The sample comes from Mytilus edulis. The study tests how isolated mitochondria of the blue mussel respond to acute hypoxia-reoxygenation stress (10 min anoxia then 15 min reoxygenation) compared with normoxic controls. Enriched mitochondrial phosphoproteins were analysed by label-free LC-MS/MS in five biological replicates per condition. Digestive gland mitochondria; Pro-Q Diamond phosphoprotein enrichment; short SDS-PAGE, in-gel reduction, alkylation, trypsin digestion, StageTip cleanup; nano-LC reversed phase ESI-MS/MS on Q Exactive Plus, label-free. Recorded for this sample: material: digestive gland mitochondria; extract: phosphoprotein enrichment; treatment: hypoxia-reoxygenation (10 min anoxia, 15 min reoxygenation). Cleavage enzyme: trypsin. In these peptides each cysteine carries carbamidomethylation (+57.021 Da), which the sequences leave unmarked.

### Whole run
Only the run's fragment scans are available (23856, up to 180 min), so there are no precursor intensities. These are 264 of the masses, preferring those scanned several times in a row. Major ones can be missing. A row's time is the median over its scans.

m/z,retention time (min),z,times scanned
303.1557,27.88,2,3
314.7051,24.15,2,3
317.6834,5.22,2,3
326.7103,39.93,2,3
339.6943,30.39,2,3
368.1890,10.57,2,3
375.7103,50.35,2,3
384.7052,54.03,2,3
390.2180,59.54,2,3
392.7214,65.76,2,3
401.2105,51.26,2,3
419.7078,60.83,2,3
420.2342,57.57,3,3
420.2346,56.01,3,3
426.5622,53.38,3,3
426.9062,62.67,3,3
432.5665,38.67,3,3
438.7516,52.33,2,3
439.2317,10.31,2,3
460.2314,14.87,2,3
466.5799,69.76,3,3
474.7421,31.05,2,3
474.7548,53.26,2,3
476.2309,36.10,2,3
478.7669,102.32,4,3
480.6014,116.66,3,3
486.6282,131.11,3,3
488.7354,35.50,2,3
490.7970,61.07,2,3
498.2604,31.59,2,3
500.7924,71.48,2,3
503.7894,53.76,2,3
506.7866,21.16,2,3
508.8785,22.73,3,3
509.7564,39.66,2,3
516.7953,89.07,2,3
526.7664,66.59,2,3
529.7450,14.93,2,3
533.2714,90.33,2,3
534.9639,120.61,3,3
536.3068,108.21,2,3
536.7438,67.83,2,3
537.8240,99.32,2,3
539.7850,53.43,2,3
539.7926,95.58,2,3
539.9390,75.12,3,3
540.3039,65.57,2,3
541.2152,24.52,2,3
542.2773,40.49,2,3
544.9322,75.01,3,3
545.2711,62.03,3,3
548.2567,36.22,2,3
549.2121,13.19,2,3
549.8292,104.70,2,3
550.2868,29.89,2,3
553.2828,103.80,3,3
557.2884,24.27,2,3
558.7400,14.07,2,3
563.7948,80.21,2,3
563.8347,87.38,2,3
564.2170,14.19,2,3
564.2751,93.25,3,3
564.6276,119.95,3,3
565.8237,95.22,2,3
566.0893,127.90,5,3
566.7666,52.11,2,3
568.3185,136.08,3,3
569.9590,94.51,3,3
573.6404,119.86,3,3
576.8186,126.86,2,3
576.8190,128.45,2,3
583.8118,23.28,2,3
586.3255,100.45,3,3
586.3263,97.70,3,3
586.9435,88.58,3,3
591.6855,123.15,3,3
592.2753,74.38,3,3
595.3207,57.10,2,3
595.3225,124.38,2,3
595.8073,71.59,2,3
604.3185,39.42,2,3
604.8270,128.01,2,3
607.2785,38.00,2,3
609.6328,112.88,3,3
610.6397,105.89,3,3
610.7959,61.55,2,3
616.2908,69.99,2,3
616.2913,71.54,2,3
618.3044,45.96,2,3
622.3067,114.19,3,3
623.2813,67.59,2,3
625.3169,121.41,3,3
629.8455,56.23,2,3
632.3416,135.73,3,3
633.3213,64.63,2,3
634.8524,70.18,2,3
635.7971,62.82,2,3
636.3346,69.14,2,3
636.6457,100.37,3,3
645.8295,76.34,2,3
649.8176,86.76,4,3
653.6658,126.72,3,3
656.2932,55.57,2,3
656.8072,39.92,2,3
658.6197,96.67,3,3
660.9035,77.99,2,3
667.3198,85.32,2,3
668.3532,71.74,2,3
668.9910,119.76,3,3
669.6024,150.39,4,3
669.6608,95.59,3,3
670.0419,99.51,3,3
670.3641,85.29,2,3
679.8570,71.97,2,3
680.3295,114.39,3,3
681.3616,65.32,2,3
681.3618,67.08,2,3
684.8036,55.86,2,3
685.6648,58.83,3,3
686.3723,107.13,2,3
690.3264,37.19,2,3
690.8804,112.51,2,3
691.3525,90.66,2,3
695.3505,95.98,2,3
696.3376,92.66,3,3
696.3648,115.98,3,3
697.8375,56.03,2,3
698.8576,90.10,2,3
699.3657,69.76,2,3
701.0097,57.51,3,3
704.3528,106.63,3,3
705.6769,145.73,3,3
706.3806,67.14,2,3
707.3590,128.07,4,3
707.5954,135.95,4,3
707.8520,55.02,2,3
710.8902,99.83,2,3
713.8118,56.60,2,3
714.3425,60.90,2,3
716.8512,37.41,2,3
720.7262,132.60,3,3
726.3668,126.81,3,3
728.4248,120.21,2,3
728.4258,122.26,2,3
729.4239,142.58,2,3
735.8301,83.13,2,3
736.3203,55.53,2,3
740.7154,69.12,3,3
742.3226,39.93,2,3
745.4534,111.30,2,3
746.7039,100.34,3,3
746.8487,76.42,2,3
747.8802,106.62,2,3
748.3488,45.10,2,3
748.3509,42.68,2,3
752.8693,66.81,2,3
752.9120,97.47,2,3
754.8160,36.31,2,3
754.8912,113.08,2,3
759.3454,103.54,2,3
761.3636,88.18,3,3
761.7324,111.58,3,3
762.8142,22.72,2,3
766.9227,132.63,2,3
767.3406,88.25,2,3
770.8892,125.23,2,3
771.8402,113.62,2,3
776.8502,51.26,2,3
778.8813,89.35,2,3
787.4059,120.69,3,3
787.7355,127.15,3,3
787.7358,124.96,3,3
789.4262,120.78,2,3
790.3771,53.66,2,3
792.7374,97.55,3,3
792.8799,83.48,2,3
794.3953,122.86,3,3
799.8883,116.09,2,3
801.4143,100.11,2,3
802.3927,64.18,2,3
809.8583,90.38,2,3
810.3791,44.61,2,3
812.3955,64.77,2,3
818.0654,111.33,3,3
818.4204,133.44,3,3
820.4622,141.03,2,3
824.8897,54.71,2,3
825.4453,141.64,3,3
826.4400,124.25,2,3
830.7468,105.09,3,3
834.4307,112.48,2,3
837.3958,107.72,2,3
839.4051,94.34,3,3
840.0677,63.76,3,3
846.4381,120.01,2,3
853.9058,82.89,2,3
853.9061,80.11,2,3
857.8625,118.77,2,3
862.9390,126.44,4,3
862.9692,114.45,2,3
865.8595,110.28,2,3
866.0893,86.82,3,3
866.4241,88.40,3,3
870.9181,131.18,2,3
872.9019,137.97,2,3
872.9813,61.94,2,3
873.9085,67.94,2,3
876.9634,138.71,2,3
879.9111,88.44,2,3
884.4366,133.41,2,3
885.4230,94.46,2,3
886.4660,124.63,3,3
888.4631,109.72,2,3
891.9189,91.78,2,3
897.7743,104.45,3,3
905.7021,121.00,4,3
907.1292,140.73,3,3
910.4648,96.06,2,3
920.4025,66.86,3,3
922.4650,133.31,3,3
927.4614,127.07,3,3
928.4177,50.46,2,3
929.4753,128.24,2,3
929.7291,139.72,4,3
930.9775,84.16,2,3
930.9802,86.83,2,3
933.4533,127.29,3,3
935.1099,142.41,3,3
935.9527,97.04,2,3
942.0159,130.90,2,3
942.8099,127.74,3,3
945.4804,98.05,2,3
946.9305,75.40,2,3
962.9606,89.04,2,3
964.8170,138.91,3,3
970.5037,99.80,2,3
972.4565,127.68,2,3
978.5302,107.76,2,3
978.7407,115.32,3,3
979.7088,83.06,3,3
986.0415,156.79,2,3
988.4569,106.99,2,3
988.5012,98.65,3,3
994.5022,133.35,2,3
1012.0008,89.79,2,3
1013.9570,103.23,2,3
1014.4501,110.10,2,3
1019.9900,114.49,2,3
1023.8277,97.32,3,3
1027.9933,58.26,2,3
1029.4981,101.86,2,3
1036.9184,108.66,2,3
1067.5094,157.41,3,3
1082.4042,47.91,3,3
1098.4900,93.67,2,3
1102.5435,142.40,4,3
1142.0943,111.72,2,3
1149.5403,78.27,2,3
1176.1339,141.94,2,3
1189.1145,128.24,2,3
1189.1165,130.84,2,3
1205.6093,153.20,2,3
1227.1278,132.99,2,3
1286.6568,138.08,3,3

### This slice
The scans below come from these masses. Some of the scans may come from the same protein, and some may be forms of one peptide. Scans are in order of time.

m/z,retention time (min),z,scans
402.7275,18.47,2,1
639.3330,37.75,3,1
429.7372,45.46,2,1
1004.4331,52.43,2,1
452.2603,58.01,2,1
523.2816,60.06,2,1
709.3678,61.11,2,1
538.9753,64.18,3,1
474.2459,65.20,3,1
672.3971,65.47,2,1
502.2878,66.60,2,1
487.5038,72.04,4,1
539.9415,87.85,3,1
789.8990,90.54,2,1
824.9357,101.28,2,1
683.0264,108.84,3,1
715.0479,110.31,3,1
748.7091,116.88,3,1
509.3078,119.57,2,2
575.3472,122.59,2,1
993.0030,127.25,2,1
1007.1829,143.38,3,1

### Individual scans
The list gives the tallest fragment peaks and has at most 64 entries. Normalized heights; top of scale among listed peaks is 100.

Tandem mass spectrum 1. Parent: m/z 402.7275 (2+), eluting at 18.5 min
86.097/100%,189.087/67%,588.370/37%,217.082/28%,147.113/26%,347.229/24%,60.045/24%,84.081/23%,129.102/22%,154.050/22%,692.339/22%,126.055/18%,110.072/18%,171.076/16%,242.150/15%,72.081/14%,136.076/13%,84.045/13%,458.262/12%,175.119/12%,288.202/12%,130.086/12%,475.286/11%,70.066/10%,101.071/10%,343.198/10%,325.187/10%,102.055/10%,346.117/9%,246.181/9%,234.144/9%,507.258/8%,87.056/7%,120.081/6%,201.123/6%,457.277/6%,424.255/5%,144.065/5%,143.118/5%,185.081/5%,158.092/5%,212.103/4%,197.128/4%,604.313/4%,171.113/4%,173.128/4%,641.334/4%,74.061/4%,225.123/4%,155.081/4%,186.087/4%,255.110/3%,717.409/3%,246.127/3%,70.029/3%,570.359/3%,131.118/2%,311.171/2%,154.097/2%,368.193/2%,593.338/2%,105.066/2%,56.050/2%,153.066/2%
Ion assignments: y1 = 147.113, y2 = 246.181, y3 = 347.229, y4 = 475.286, y5 = 588.370, y6 = 717.409, b2 = 217.082, y1-H2O = 129.102, y1-NH3 = 130.086, y4-H2O = 457.277, y4-NH3 = 458.262, y5-H2O = 570.359, a1 = 60.045, a2 = 189.087, internal-TV-CO = 173.128, internal-TV = 201.123, internal-LQ = 242.150, internal-LQT-H2O = 325.187, internal-LQT = 343.198, V immonium = 72.081, T immonium = 74.061, E-H2O immonium = 84.045, K-NH3 immonium = 84.081, L/I immonium = 86.097, Q immonium = 101.071, E immonium = 102.055
Top candidate: SELQTVK (99%)

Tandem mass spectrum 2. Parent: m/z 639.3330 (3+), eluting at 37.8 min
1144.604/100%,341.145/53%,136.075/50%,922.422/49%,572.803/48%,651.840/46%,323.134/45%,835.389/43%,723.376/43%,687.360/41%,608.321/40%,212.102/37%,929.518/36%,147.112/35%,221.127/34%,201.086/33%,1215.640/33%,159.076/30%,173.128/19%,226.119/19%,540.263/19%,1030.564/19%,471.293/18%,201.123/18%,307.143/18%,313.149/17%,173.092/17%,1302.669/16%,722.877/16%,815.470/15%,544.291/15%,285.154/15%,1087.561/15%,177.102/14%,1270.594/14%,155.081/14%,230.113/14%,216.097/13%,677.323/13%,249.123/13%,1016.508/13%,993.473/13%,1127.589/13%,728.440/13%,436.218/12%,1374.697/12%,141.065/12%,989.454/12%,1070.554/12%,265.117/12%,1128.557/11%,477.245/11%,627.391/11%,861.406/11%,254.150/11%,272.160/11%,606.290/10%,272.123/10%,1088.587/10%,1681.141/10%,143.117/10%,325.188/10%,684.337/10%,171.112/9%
Ion assignments: y1 = 147.112, y4 = 471.293, y5 = 627.391, y6 = 728.440, y7 = 815.470, y8 = 929.518, y9 = 1030.564, y10++ = 544.291, y11 = 1144.604, y11++ = 572.803, y12 = 1215.640, y12++ = 608.321, y13 = 1302.669, y13++ = 651.840, y14++ = 687.360, y15++ = 722.877, b2 = 201.086, b3 = 272.123, y10-NH3 = 1070.554, b4-H2O = 341.145, a2 = 173.092, internal-AS-H2O = 141.065, internal-AS = 159.076, internal-SI-CO = 173.128, internal-SI = 201.123, internal-AAS-H2O = 212.102, internal-TN = 216.097, internal-PQ = 226.119, internal-AAS = 230.113, internal-ASI-H2O = 254.150, internal-ASI = 272.160, internal-PQV = 325.188
Top candidate: EAASIAASAGGTNSTRPQVK (99%)

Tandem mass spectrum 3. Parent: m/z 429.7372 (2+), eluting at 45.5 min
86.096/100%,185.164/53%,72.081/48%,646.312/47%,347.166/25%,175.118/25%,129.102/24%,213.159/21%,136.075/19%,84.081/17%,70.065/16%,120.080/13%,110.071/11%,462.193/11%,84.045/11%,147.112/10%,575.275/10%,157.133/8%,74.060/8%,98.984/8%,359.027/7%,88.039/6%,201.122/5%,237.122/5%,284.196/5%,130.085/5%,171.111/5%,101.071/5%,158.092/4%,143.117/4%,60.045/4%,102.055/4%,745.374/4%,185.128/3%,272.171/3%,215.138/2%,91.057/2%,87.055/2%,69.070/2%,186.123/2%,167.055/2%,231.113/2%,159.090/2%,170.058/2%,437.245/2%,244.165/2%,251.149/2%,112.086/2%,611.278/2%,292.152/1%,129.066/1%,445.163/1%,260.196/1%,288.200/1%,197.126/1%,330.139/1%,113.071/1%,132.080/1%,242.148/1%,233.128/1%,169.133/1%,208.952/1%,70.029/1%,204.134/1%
Ion assignments: y1 = 175.118, y3 = 347.166, y4 = 462.193, y5 = 575.275, y6 = 646.312, y7 = 745.374, b2 = 213.159, b3 = 284.196, y1-NH3 = 158.092, y3-NH3 = 330.139, y4-NH3 = 445.163, a2 = 185.164, internal-VA-CO = 143.117, internal-AI-CO = 157.133, internal-VA = 171.111, internal-AI = 185.128, V immonium = 72.081, L/I immonium = 86.096, D immonium = 88.039, R-NH3 immonium = 112.086
Top candidate: LVAIDGDR (99%)

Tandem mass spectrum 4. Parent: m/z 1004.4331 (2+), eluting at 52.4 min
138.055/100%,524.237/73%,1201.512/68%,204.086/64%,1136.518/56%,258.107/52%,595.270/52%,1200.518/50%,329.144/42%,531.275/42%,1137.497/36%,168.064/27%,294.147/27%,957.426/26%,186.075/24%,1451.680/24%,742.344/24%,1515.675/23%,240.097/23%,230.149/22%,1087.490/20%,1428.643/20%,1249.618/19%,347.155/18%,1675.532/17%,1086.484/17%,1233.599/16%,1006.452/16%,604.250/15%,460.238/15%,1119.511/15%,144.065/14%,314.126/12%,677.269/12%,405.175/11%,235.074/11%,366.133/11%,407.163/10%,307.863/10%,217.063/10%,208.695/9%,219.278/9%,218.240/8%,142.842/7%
Ion assignments: y2 = 294.147, y4 = 524.237, y5 = 595.270, y6 = 742.344, y8 = 957.426, y9 = 1086.484, y10 = 1200.518, b4 = 347.155, y2-CH4SO = 230.149, y3-H2O = 405.175, y4-CH4SO = 460.238, y5-CH4SO = 531.275, y10-CH4SO = 1136.518, b3-H2O = 258.107, b4-H2O = 329.144, y9 M+1 = 1087.490, y10 M+1 = 1201.512
Top candidate: SSTAM[Oxidation]SNINESQFATEM[Oxidation]K (90%)

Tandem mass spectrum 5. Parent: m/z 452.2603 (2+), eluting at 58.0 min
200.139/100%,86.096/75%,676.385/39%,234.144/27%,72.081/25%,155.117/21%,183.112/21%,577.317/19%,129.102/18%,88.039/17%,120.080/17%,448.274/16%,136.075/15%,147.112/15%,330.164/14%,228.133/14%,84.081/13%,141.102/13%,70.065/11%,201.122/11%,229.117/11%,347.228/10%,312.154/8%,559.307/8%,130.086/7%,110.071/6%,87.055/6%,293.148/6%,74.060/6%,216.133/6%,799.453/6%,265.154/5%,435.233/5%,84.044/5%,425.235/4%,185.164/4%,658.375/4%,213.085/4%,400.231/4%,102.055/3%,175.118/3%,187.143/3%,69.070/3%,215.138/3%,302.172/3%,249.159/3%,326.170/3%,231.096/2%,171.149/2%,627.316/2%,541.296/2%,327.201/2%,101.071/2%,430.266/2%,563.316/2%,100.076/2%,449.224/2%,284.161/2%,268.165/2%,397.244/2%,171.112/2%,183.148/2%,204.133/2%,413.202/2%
Ion assignments: y1 = 147.112, y2 = 234.144, y3 = 347.228, y4 = 448.274, y5 = 577.317, y6 = 676.385, b2 = 228.133, b3 = 327.201, y1-H2O = 129.102, y1-NH3 = 130.086, y2-H2O = 216.133, y4-H2O = 430.266, y5-H2O = 559.307, y6-H2O = 658.375, a1 = 87.055, a2 = 200.139, internal-LS-H2O = 183.112, internal-TL-CO = 187.143, internal-LS = 201.122, internal-ET-H2O = 213.085, internal-TL = 215.138, internal-VE = 229.117, internal-ET = 231.096, internal-TLS-H2O = 284.161, internal-TLS = 302.172, internal-VET-H2O = 312.154, internal-VET = 330.164, V immonium = 72.081, T immonium = 74.060, E-H2O immonium = 84.044, K-NH3 immonium = 84.081, L/I immonium = 86.096, E immonium = 102.055
Top candidate: NIVETLSK (99%)

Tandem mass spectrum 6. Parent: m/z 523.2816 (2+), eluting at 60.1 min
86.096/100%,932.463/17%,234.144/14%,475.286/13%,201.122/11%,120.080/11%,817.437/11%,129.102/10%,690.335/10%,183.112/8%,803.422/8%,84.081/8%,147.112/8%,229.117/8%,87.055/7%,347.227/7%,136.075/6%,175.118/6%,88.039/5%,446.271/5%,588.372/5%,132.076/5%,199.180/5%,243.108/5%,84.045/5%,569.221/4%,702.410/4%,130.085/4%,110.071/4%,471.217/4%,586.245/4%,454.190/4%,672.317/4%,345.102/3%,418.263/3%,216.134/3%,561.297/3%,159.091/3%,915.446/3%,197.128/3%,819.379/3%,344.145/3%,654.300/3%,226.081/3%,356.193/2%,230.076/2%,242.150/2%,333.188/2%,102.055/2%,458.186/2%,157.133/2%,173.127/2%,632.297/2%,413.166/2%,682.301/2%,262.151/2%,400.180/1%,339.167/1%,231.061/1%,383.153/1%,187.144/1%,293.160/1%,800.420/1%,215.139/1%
Ion assignments: y1 = 147.112, y2 = 234.144, y3 = 347.227, y4 = 418.263, y5 = 475.286, y6 = 588.372, y7 = 702.410, y8 = 817.437, y9 = 932.463, b2 = 229.117, b3 = 344.145, b4 = 458.186, y1-H2O = 129.102, y1-NH3 = 130.085, y2-H2O = 216.134, b7-NH3 = 682.301, a2 = 201.122, internal-DN = 230.076, internal-DD = 231.061, internal-LGA = 242.150, internal-DDN = 345.102, internal-NLGA = 356.193, internal-DNLG = 400.180, K-NH3 immonium = 84.081, L/I immonium = 86.096, N immonium = 87.055, D immonium = 88.039
Top candidate: IDDNLGAISK (99%)

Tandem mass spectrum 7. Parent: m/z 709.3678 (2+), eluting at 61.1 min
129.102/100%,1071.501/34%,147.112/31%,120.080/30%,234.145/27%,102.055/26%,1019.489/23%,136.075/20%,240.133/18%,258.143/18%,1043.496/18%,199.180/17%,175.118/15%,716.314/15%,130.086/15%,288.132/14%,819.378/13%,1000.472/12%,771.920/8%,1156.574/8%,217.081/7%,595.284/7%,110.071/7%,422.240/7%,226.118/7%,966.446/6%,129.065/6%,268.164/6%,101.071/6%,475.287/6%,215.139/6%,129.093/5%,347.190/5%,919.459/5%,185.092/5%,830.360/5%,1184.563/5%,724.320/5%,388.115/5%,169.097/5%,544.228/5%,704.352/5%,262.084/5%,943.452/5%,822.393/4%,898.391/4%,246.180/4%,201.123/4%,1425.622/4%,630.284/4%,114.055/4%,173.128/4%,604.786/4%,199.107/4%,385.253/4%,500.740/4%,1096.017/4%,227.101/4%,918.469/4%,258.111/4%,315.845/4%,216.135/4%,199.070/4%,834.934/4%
Compared with scan 6, this peptide measures about 372.17 Da heavier. Recurring here: scan 6's y1, y2 and y5. Shifted by that mass: that scan's b3 to 716.314 (b6 here), b4 to 830.360 (b7 here).
Ion assignments: y1 = 147.112, y2 = 234.145, y5 = 475.287, b2 = 217.081, b6 = 716.314, b7 = 830.360, b8 = 943.452, b9 = 1000.472, b9++ = 500.740, b10 = 1071.501, y1-H2O = 129.102, y1-NH3 = 130.086, y2-H2O = 216.135, b2-H2O = 199.070
Top candidate: TDRIDDNLGAISK (99%)

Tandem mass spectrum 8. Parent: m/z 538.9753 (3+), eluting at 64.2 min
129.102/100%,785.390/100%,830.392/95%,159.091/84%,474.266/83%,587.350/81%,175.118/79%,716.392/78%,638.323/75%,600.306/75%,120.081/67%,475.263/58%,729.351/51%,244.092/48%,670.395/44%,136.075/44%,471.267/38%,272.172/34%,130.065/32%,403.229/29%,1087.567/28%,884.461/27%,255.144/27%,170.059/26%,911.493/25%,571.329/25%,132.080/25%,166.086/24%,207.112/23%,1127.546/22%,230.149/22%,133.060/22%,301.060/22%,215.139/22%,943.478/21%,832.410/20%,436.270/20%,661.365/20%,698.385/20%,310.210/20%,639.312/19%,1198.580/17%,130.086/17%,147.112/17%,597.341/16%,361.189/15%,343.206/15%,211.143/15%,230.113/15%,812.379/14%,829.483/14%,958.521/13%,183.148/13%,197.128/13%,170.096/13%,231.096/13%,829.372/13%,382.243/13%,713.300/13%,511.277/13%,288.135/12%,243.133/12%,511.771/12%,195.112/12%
Ion assignments: y1 = 175.118, y3 = 403.229, y4 = 474.266, y5 = 587.350, y6 = 716.392, y7 = 829.483, y8 = 958.521, y9 = 1087.567, b10++ = 571.329, y6-H2O = 698.385, b4-H2O = 382.243
Top candidate: KGLTKEEIELAVER (99%)

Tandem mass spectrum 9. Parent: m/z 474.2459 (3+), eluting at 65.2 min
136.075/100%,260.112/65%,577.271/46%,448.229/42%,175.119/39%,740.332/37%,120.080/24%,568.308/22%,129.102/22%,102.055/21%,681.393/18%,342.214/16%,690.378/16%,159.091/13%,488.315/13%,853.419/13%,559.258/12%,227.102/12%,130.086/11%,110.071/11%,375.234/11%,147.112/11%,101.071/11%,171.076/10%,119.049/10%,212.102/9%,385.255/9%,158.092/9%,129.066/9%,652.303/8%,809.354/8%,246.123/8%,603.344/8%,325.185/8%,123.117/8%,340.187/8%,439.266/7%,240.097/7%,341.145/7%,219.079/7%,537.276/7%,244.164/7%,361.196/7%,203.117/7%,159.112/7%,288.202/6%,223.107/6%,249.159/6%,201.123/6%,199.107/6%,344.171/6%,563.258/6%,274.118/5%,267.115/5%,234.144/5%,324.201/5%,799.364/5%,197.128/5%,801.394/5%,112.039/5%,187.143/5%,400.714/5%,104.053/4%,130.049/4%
Ion assignments: y1 = 175.119, y2 = 361.196, y3 = 448.229, y4 = 577.271, y5 = 740.332, y6 = 853.419, b3 = 342.214, b4 = 439.266, b5 = 568.308, b6 = 681.393, y1-NH3 = 158.092, y2-NH3 = 344.171, y4-H2O = 559.258, b3-H2O = 324.201, b3-NH3 = 325.185, internal-PE-CO = 199.107, internal-NP = 212.102, internal-PE = 227.102, internal-SW-CO = 246.123, internal-SW = 274.118, internal-PEL = 340.187, internal-NPE = 341.145, E immonium = 102.055, Y immonium = 136.075, W immonium = 159.091
Top candidate: KVNPELYESWR (99%)

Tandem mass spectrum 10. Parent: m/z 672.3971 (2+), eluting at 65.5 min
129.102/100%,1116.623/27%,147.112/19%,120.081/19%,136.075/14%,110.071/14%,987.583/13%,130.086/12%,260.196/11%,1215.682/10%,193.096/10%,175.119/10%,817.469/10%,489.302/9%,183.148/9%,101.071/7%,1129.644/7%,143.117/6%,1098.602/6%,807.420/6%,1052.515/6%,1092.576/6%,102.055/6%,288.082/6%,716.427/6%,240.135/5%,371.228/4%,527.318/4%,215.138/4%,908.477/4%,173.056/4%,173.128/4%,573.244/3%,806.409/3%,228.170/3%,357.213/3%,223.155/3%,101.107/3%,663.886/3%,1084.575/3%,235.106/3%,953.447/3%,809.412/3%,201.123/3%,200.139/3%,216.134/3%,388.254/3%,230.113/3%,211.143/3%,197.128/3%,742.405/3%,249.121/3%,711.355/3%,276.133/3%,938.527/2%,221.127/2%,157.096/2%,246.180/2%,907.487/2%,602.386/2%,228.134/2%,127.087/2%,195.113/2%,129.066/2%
Ion assignments: y1 = 147.112, y2 = 260.196, y3 = 388.254, y4 = 489.302, y5 = 602.386, y6 = 716.427, y7 = 817.469, y9 = 987.583, y10 = 1116.623, y11 = 1215.682, b2 = 228.170, b3 = 357.213, b5 = 527.318, b7 = 742.405, y1-H2O = 129.102, y1-NH3 = 130.086, y3-NH3 = 371.228, b2-NH3 = 211.143, b9-H2O = 938.527, a1 = 101.107, parent-NH3++ = 663.886, Q immonium = 101.071, E immonium = 102.055
Top candidate: KVEGLTNLTQLK (99%)

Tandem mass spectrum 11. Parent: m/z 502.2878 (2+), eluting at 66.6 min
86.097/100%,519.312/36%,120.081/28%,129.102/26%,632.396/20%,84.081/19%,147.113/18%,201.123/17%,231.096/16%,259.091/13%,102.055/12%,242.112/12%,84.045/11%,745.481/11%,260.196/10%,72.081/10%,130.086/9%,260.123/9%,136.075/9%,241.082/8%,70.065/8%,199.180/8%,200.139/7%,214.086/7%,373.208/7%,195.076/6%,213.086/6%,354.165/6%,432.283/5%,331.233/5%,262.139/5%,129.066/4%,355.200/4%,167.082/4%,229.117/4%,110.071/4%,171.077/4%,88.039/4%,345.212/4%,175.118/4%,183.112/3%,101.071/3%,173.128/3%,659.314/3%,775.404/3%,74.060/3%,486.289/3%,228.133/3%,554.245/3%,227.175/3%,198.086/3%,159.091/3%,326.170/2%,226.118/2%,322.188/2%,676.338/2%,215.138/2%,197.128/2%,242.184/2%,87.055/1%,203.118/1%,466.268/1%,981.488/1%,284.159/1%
Ion assignments: y1 = 147.113, y2 = 260.196, y3 = 331.233, y4 = 432.283, y5 = 519.312, y6 = 632.396, y7 = 745.481, b2 = 259.091, y1-H2O = 129.102, y1-NH3 = 130.086, y2-H2O = 242.184, b2-H2O = 241.082, b3-H2O = 354.165, a1 = 102.055, a2 = 231.096, internal-IS-CO = 173.128, internal-IS-H2O = 183.112, internal-LI-CO = 199.180, internal-IS = 201.123, internal-LI = 227.175, internal-STA-H2O = 242.112, internal-STA = 260.123, internal-ISTA = 373.208, T immonium = 74.060, E-H2O immonium = 84.045, K-NH3 immonium = 84.081, L/I immonium = 86.097
Top candidate: EELISTAIK (99%)

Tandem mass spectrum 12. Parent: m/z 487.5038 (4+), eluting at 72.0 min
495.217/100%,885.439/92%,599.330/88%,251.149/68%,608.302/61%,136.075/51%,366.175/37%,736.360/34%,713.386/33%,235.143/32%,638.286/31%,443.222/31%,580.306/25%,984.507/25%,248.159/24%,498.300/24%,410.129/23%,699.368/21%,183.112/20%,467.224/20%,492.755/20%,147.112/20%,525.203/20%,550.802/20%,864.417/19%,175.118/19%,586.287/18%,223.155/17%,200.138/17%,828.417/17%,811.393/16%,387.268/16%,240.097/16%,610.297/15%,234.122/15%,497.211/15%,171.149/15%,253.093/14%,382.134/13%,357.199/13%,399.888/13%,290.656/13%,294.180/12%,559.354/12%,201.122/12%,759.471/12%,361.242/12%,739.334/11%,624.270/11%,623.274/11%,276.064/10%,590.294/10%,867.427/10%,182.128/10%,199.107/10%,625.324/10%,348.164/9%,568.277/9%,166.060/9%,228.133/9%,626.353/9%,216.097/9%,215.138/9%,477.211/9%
Ion assignments: y1 = 147.112, y2 = 248.159, y3 = 361.242, y4 = 498.300, y5 = 626.353, y6 = 713.386, y6++ = 357.199, y7 = 828.417, y8 = 885.439, y8++ = 443.222, y9 = 984.507, y9++ = 492.755, b2 = 251.149, b3 = 366.175, b4 = 495.217, b5 = 608.302, b6 = 736.360, b7 = 864.417, y7-NH3 = 811.393, y8-H2O = 867.427, b3-H2O = 348.164, b4-H2O = 477.211, b5-H2O = 590.294, a2 = 223.155, a4 = 467.224, a5 = 580.306, internal-QV-CO = 200.138, internal-LT = 215.138, internal-SQ = 216.097, internal-QV = 228.133, internal-HD = 253.093, internal-HDE = 382.134
Top candidate: LHDEIQQVVGDSQHLTK (99%)

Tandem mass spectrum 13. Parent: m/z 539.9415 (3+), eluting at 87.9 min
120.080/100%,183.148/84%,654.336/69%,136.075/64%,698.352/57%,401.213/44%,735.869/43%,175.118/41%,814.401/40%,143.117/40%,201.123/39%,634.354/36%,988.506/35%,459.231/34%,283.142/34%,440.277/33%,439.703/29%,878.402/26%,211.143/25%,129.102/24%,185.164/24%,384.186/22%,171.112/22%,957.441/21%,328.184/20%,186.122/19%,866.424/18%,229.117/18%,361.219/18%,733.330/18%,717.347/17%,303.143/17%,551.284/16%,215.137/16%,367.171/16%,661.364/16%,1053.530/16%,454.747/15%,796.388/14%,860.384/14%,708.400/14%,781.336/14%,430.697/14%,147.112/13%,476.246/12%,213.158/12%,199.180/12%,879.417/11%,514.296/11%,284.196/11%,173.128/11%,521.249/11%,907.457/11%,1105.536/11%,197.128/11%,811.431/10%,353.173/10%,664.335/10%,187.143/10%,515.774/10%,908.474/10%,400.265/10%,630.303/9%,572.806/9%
Ion assignments: y1 = 175.118, y3 = 401.213, y4 = 514.296, y5 = 661.364, y8 = 988.506, y9++ = 572.806, y10++ = 654.336, y11++ = 735.869, b4 = 630.303, b7 = 957.441, y3-NH3 = 384.186, a2 = 283.142, F immonium = 120.080, Y immonium = 136.075
Top candidate: FYYRPTEFLPER (99%)
Likely interfering peptide: AVLVDLEPGTM[Oxidation]DSVR, charge 3, m/z 539.94; its peaks: b2 = 171.112, b3 = 284.196, y3 = 361.219, y4 = 476.246, y8 = 878.402

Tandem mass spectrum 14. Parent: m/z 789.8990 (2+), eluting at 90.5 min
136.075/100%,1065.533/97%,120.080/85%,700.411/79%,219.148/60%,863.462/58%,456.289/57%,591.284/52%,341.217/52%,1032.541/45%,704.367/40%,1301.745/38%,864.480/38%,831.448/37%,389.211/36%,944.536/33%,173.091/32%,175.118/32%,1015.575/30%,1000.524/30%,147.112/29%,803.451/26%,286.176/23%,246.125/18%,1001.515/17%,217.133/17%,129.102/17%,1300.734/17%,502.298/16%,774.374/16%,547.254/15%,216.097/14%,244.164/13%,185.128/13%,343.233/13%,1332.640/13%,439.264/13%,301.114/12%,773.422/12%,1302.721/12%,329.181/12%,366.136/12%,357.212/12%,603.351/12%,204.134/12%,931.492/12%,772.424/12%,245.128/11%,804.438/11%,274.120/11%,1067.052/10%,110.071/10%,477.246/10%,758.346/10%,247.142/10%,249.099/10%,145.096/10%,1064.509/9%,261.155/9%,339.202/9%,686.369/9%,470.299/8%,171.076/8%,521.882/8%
Ion assignments: y1 = 147.112, y2 = 204.134, y4 = 477.246, y5 = 591.284, y6 = 704.367, y7 = 803.451, y8 = 931.492, y9 = 1032.541, y12 = 1332.640, b2 = 247.142, b5 = 547.254, y1-H2O = 129.102, b7-H2O = 758.346, a2 = 219.148, internal-DNA = 301.114, internal-TQV = 329.181, internal-QVI = 341.217, F immonium = 120.080
Top candidate: FVDNATQVINCIGK (99%)

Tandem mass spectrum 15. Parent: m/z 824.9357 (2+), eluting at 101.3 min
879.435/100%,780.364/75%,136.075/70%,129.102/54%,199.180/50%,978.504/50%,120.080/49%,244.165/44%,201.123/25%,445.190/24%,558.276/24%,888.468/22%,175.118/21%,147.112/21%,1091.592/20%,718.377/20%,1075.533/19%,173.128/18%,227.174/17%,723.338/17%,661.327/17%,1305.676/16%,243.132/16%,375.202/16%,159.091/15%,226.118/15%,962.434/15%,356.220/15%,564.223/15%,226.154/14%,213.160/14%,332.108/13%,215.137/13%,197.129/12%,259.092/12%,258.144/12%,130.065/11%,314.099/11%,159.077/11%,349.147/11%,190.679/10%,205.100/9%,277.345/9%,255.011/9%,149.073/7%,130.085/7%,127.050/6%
Ion assignments: y1 = 147.112, y2 = 244.165, y3 = 375.202, y6 = 723.338, y7 = 780.364, y8 = 879.435, y9 = 978.504, y10 = 1091.592, b2 = 227.174, b3 = 356.220, b5 = 558.276, y1-H2O = 129.102, y1-NH3 = 130.085, y2-H2O = 226.154, a2 = 199.180, internal-LV = 213.160, internal-LE-CO = 215.137, internal-LE = 243.132, internal-ESD-H2O = 314.099, internal-ESD = 332.108, internal-GYQ = 349.147, internal-LESD = 445.190, Y immonium = 136.075
Top candidate: ILESDLVVGGYQMPK (99%)

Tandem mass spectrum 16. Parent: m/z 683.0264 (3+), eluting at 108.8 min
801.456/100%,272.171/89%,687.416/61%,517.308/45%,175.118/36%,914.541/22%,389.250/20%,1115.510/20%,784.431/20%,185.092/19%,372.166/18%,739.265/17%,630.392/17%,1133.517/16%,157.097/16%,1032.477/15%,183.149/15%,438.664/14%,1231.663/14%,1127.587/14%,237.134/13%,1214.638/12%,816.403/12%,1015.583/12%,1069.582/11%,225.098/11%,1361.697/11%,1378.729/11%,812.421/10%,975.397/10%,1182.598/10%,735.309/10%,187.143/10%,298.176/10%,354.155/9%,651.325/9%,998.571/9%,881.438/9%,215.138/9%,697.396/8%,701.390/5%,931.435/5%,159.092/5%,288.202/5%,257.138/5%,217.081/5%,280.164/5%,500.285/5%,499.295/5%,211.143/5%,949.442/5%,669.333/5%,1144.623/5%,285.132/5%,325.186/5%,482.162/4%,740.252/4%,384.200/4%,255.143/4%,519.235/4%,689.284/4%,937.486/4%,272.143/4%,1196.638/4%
Ion assignments: y1 = 175.118, y2 = 288.202, y3 = 389.250, y4 = 517.308, y5 = 630.392, y6 = 687.416, y7 = 801.456, y8 = 914.541, y9 = 1015.583, y10 = 1144.623, y11 = 1231.663, y12 = 1378.729, b2 = 185.092, b3 = 298.176, b6 = 669.333, b7 = 816.403, b9 = 1032.477, b10 = 1133.517, y4-H2O = 499.295, y4-NH3 = 500.285, y7-NH3 = 784.431, y11-NH3 = 1214.638, y12-NH3 = 1361.697, b3-H2O = 280.164, b6-H2O = 651.325, b10-H2O = 1115.510, a2 = 157.097, internal-PI-CO = 183.149, internal-TL-CO = 187.143, internal-PI = 211.143, internal-TL = 215.138, internal-SE = 217.081, internal-SH = 225.098, internal-HF-CO = 257.138, internal-HF = 285.132, internal-FSH-H2O = 354.155, internal-FSH = 372.166, internal-FSHF = 519.235
Top candidate: SPIFSHFSETLNGLQTIR (99%)

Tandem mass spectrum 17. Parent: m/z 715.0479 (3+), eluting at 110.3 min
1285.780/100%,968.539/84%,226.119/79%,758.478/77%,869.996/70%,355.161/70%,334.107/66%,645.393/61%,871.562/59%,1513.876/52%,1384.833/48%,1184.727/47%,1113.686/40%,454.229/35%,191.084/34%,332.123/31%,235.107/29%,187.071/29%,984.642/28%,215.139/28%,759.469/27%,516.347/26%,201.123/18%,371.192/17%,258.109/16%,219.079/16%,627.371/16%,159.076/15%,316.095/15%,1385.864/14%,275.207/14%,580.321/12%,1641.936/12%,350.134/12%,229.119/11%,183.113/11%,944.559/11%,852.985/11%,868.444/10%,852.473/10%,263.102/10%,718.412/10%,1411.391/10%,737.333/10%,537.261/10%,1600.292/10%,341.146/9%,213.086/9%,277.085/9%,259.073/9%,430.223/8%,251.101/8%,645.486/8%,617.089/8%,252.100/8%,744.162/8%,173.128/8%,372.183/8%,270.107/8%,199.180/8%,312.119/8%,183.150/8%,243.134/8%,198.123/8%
Ion assignments: y2 = 275.207, y4 = 516.347, y5 = 645.393, y6 = 758.478, y7 = 871.562, y8 = 984.642, y9 = 1113.686, y10 = 1184.727, y11 = 1285.780, y12 = 1384.833, y13 = 1513.876, y14 = 1641.936, y15++ = 869.996, b2 = 187.071, b3 = 334.107, y5-H2O = 627.371, b3-CH4SO = 270.107, b3-H2O = 316.095, b4-CH4SO = 341.146, a2 = 159.076, internal-VT-CO = 173.128, internal-VT-H2O = 183.113, internal-M[Oxidation]A-CO = 191.084, internal-PQ-CO = 198.123, internal-VT = 201.123, internal-EL-CO = 215.139, internal-M[Oxidation]A = 219.079, internal-PQ = 226.119, internal-EV = 229.119, internal-EL = 243.134, internal-QE = 258.109, internal-EM[Oxidation]-H2O = 259.073, internal-EM[Oxidation] = 277.085, internal-PQE = 355.161, internal-IEQ = 371.192, internal-PQEV = 454.229
Top candidate: GEM[Oxidation]APQEVTAELLIEQIKK (99%)

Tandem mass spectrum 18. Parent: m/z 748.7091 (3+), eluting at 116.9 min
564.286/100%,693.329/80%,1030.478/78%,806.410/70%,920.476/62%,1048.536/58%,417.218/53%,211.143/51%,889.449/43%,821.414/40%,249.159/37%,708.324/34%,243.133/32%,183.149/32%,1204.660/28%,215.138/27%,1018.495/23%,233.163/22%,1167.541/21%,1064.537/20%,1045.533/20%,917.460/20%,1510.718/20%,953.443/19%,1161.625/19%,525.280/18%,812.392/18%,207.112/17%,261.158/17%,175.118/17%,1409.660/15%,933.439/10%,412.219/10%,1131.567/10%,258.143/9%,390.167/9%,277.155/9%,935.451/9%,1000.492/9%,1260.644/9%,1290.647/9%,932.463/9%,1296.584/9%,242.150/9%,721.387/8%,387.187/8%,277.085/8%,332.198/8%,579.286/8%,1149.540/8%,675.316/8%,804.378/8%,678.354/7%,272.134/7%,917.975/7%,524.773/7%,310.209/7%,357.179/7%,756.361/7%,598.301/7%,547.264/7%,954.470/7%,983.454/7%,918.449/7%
Ion assignments: y1 = 175.118, y4 = 417.218, y5 = 564.286, y6 = 693.329, y7 = 806.410, y8 = 953.443, b2 = 243.133, b3 = 357.179, b6 = 708.324, b7 = 821.414, b8 = 920.476, b9 = 1048.536, b9++ = 524.773, b10 = 1161.625, b11 = 1290.647, y2-NH3 = 272.134, y5-NH3 = 547.264, y6-H2O = 675.316, y8-CH4SO = 889.449, y9-CH4SO = 1018.495, y10-CH4SO = 1131.567, b7-NH3 = 804.378, b16-H2O++ = 933.439, a2 = 215.138, internal-QL = 242.150, internal-EM[Oxidation] = 277.085, internal-LEM[Oxidation] = 390.167, b9++ M+1 = 525.280
Top candidate: IENVDHLVQLEM[Oxidation]LEFGANR via the M+1 peak (99%)

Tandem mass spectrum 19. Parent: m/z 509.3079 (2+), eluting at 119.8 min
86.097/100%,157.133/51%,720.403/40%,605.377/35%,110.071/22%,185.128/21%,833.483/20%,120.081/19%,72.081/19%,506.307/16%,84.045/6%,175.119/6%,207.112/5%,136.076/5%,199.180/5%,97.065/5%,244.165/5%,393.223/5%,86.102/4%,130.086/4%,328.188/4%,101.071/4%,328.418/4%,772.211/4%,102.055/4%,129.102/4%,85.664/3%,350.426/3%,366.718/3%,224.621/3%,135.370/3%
Ion assignments: y1 = 175.119, y3 = 393.223, y4 = 506.307, y5 = 605.377, y6 = 720.403, y7 = 833.483, b2 = 185.128, a2 = 157.133, internal-IDV = 328.188, V immonium = 72.081, L/I immonium = 86.097, F immonium = 120.081
Top candidate: AIIDVLAFR (99%)

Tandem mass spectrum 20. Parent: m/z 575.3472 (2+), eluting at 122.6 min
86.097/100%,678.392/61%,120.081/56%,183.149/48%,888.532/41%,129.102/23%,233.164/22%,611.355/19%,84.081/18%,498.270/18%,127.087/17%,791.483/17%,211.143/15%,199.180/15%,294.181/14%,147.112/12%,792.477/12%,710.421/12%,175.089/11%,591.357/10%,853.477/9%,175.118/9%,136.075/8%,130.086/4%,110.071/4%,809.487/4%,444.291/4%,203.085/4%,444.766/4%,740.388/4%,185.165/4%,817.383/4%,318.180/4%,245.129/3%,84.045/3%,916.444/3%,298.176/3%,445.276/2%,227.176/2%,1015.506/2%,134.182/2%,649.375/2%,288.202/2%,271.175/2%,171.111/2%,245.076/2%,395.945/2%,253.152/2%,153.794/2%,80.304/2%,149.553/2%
Ion assignments: y1 = 175.118, y2 = 288.202, y4 = 444.291, y5 = 591.357, y6 = 678.392, y7 = 791.483, y8 = 888.532, y8++ = 444.766, y2-NH3 = 271.175, a2 = 233.164, internal-PI-CO = 183.149, internal-PI = 211.143, internal-FP = 245.129, internal-PIS = 298.176, L/I immonium = 86.097, F immonium = 120.081
Top candidate: IFPISFGVLR via the M+1 peak (99%)

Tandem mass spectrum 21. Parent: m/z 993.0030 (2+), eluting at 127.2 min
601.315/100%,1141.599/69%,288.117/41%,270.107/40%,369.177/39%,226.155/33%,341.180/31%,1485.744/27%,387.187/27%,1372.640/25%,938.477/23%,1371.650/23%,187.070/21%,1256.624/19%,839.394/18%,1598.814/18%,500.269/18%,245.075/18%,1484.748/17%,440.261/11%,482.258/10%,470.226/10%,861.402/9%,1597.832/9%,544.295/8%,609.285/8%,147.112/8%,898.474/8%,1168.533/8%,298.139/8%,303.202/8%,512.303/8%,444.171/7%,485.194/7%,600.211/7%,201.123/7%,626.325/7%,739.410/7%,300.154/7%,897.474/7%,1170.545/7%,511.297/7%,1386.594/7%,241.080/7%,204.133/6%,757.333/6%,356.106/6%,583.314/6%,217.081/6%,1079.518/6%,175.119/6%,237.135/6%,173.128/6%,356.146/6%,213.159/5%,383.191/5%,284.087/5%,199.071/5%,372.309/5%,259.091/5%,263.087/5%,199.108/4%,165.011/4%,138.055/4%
Ion assignments: y1 = 147.112, y2 = 204.133, y3 = 303.202, y4 = 440.261, y5 = 511.297, y6 = 626.325, y7 = 739.410, y9 = 897.474, y11 = 1141.599, y12 = 1256.624, y13 = 1371.650, y14 = 1484.748, y15 = 1597.832, b2 = 187.070, b3 = 288.117, b4 = 387.187, b5 = 500.269, b3-H2O = 270.107, b4-H2O = 369.177, b5-H2O = 482.258, internal-TV-CO = 173.128, internal-DT-H2O = 199.071, internal-TV = 201.123, internal-VL = 213.159, internal-DT = 217.081, internal-HV = 237.135, internal-ALD = 300.154, y5 M+1 = 512.303, y9 M+1 = 898.474, y14 M+1 = 1485.744
Top candidate: ADTVLLDDPFSALDAHVGK via the M+1 peak (99%)

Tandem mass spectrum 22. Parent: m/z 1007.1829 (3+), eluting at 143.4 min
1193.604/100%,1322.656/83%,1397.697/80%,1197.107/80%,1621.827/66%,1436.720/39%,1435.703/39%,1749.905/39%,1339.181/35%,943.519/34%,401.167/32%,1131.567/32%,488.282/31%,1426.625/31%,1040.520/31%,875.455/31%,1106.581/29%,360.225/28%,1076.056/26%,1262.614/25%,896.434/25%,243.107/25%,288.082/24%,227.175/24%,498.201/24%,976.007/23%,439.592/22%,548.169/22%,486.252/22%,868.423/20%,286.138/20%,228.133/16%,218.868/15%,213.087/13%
Ion assignments: y3 = 360.225, y4 = 488.282, y8 = 943.519, y9 = 1106.581, y10 = 1193.604, y11 = 1322.656, y15 = 1749.905, y15++ = 875.455, y24++ = 1339.181, b2 = 227.175, b26++ = 1436.720, internal-DGI = 286.138, internal-DDG = 288.082, internal-LDDG = 401.167
Top candidate: LLDDGINQAESIEGKLESYDNILQNVK via the M+1 peak (80%); alternatively LLDDGIN[Deamidated]QAESIEGKLESYDNILQNVK (5%)

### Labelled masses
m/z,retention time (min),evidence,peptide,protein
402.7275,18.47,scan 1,SELQTVK,Peroxisomal membrane protein PEX14 (A0A8S3TNN7)
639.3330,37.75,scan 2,EAASIAASAGGTNSTRPQVK,Androglobin (A0A8S3S486)
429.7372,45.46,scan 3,LVAIDGDR,Adk (A0A8S3S612)
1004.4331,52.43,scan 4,SSTAM[Oxidation]SNINESQFATEM[Oxidation]K,Peroxisomal membrane protein PEX14 (A0A8S3TNN7)
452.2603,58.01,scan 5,NIVETLSK,Peroxisomal membrane protein PEX14 (A0A8S3TNN7)
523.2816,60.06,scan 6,IDDNLGAISK,Adk (A0A8S3S612)
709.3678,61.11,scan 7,TDRIDDNLGAISK,Adk (A0A8S3S612)
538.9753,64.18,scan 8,KGLTKEEIELAVER,Peroxisomal membrane protein PEX14 (A0A8S3TNN7)
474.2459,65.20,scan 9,KVNPELYESWR,ABCC9 (A0A8S3VBW3)
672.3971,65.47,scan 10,KVEGLTNLTQLK,PPP1R7 (A0A8S3Q1M4)
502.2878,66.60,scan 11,EELISTAIK,Peroxisomal membrane protein PEX14 (A0A8S3TNN7)
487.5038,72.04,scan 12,LHDEIQQVVGDSQHLTK,Cytochrome P450 (A0A8S3VK68)
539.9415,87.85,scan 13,FYYRPTEFLPER,Cytochrome P450 (A0A8S3VK68)
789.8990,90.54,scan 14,FVDNATQVINCIGK,Androglobin (A0A8S3S486)
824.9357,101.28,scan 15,ILESDLVVGGYQMPK,Cytochrome P450 (A0A8S3VK68)
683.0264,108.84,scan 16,SPIFSHFSETLNGLQTIR,ABCC9 (A0A8S3VBW3)
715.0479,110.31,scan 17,GEM[Oxidation]APQEVTAELLIEQIKK,Adk (A0A8S3S612)
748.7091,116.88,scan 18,IENVDHLVQLEM[Oxidation]LEFGANR via the M+1 peak,PPP1R7 (A0A8S3Q1M4)
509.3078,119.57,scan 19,AIIDVLAFR,Annexin (A0A8S3Q2H6)
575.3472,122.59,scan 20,IFPISFGVLR via the M+1 peak,Cytochrome P450 (A0A8S3VK68)
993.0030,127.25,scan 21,ADTVLLDDPFSALDAHVGK via the M+1 peak,ABCC9 (A0A8S3VBW3)
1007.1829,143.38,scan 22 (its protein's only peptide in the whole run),LLDDGINQAESIEGKLESYDNILQNVK via the M+1 peak (uncertain),EXOC1 (A0A8S3RHU5) (rests on one peptide)

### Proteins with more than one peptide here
- Scans 1, 4, 5, 8 and 11: 5 peptides of Peroxisomal membrane protein PEX14 (MEDL_43298, A0A8S3TNN7). These scans cover residues 24-32, 54-67, 162-169 and 200-224 of its 230 residues.
- Scans 2 and 14: 2 peptides of Androglobin (MEDL_27869, A0A8S3S486). These scans cover residues 22-41 and 980-993 of its 1808 residues.
- Scans 3, 6, 7 and 17: 4 peptides of Adk (MEDL_29459, A0A8S3S612). These scans cover residues 293-305, 482-500 and 587-594 of its 845 residues.
- Scans 9, 16 and 21: 3 peptides of ABCC9 (MEDL_63828, A0A8S3VBW3). These scans cover residues 838-856, 909-919 and 1238-1255 of its 1622 residues.
- Scans 10 and 18: 2 peptides of PPP1R7 (MEDL_3825, A0A8S3Q1M4). These scans cover residues 53-64 and 76-94 of its 262 residues.
- Scans 12, 13, 15 and 20: 4 peptides of Cytochrome P450 (MEDL_65489, A0A8S3VK68). These scans cover residues 306-322, 342-366 and 383-394 of its 477 residues.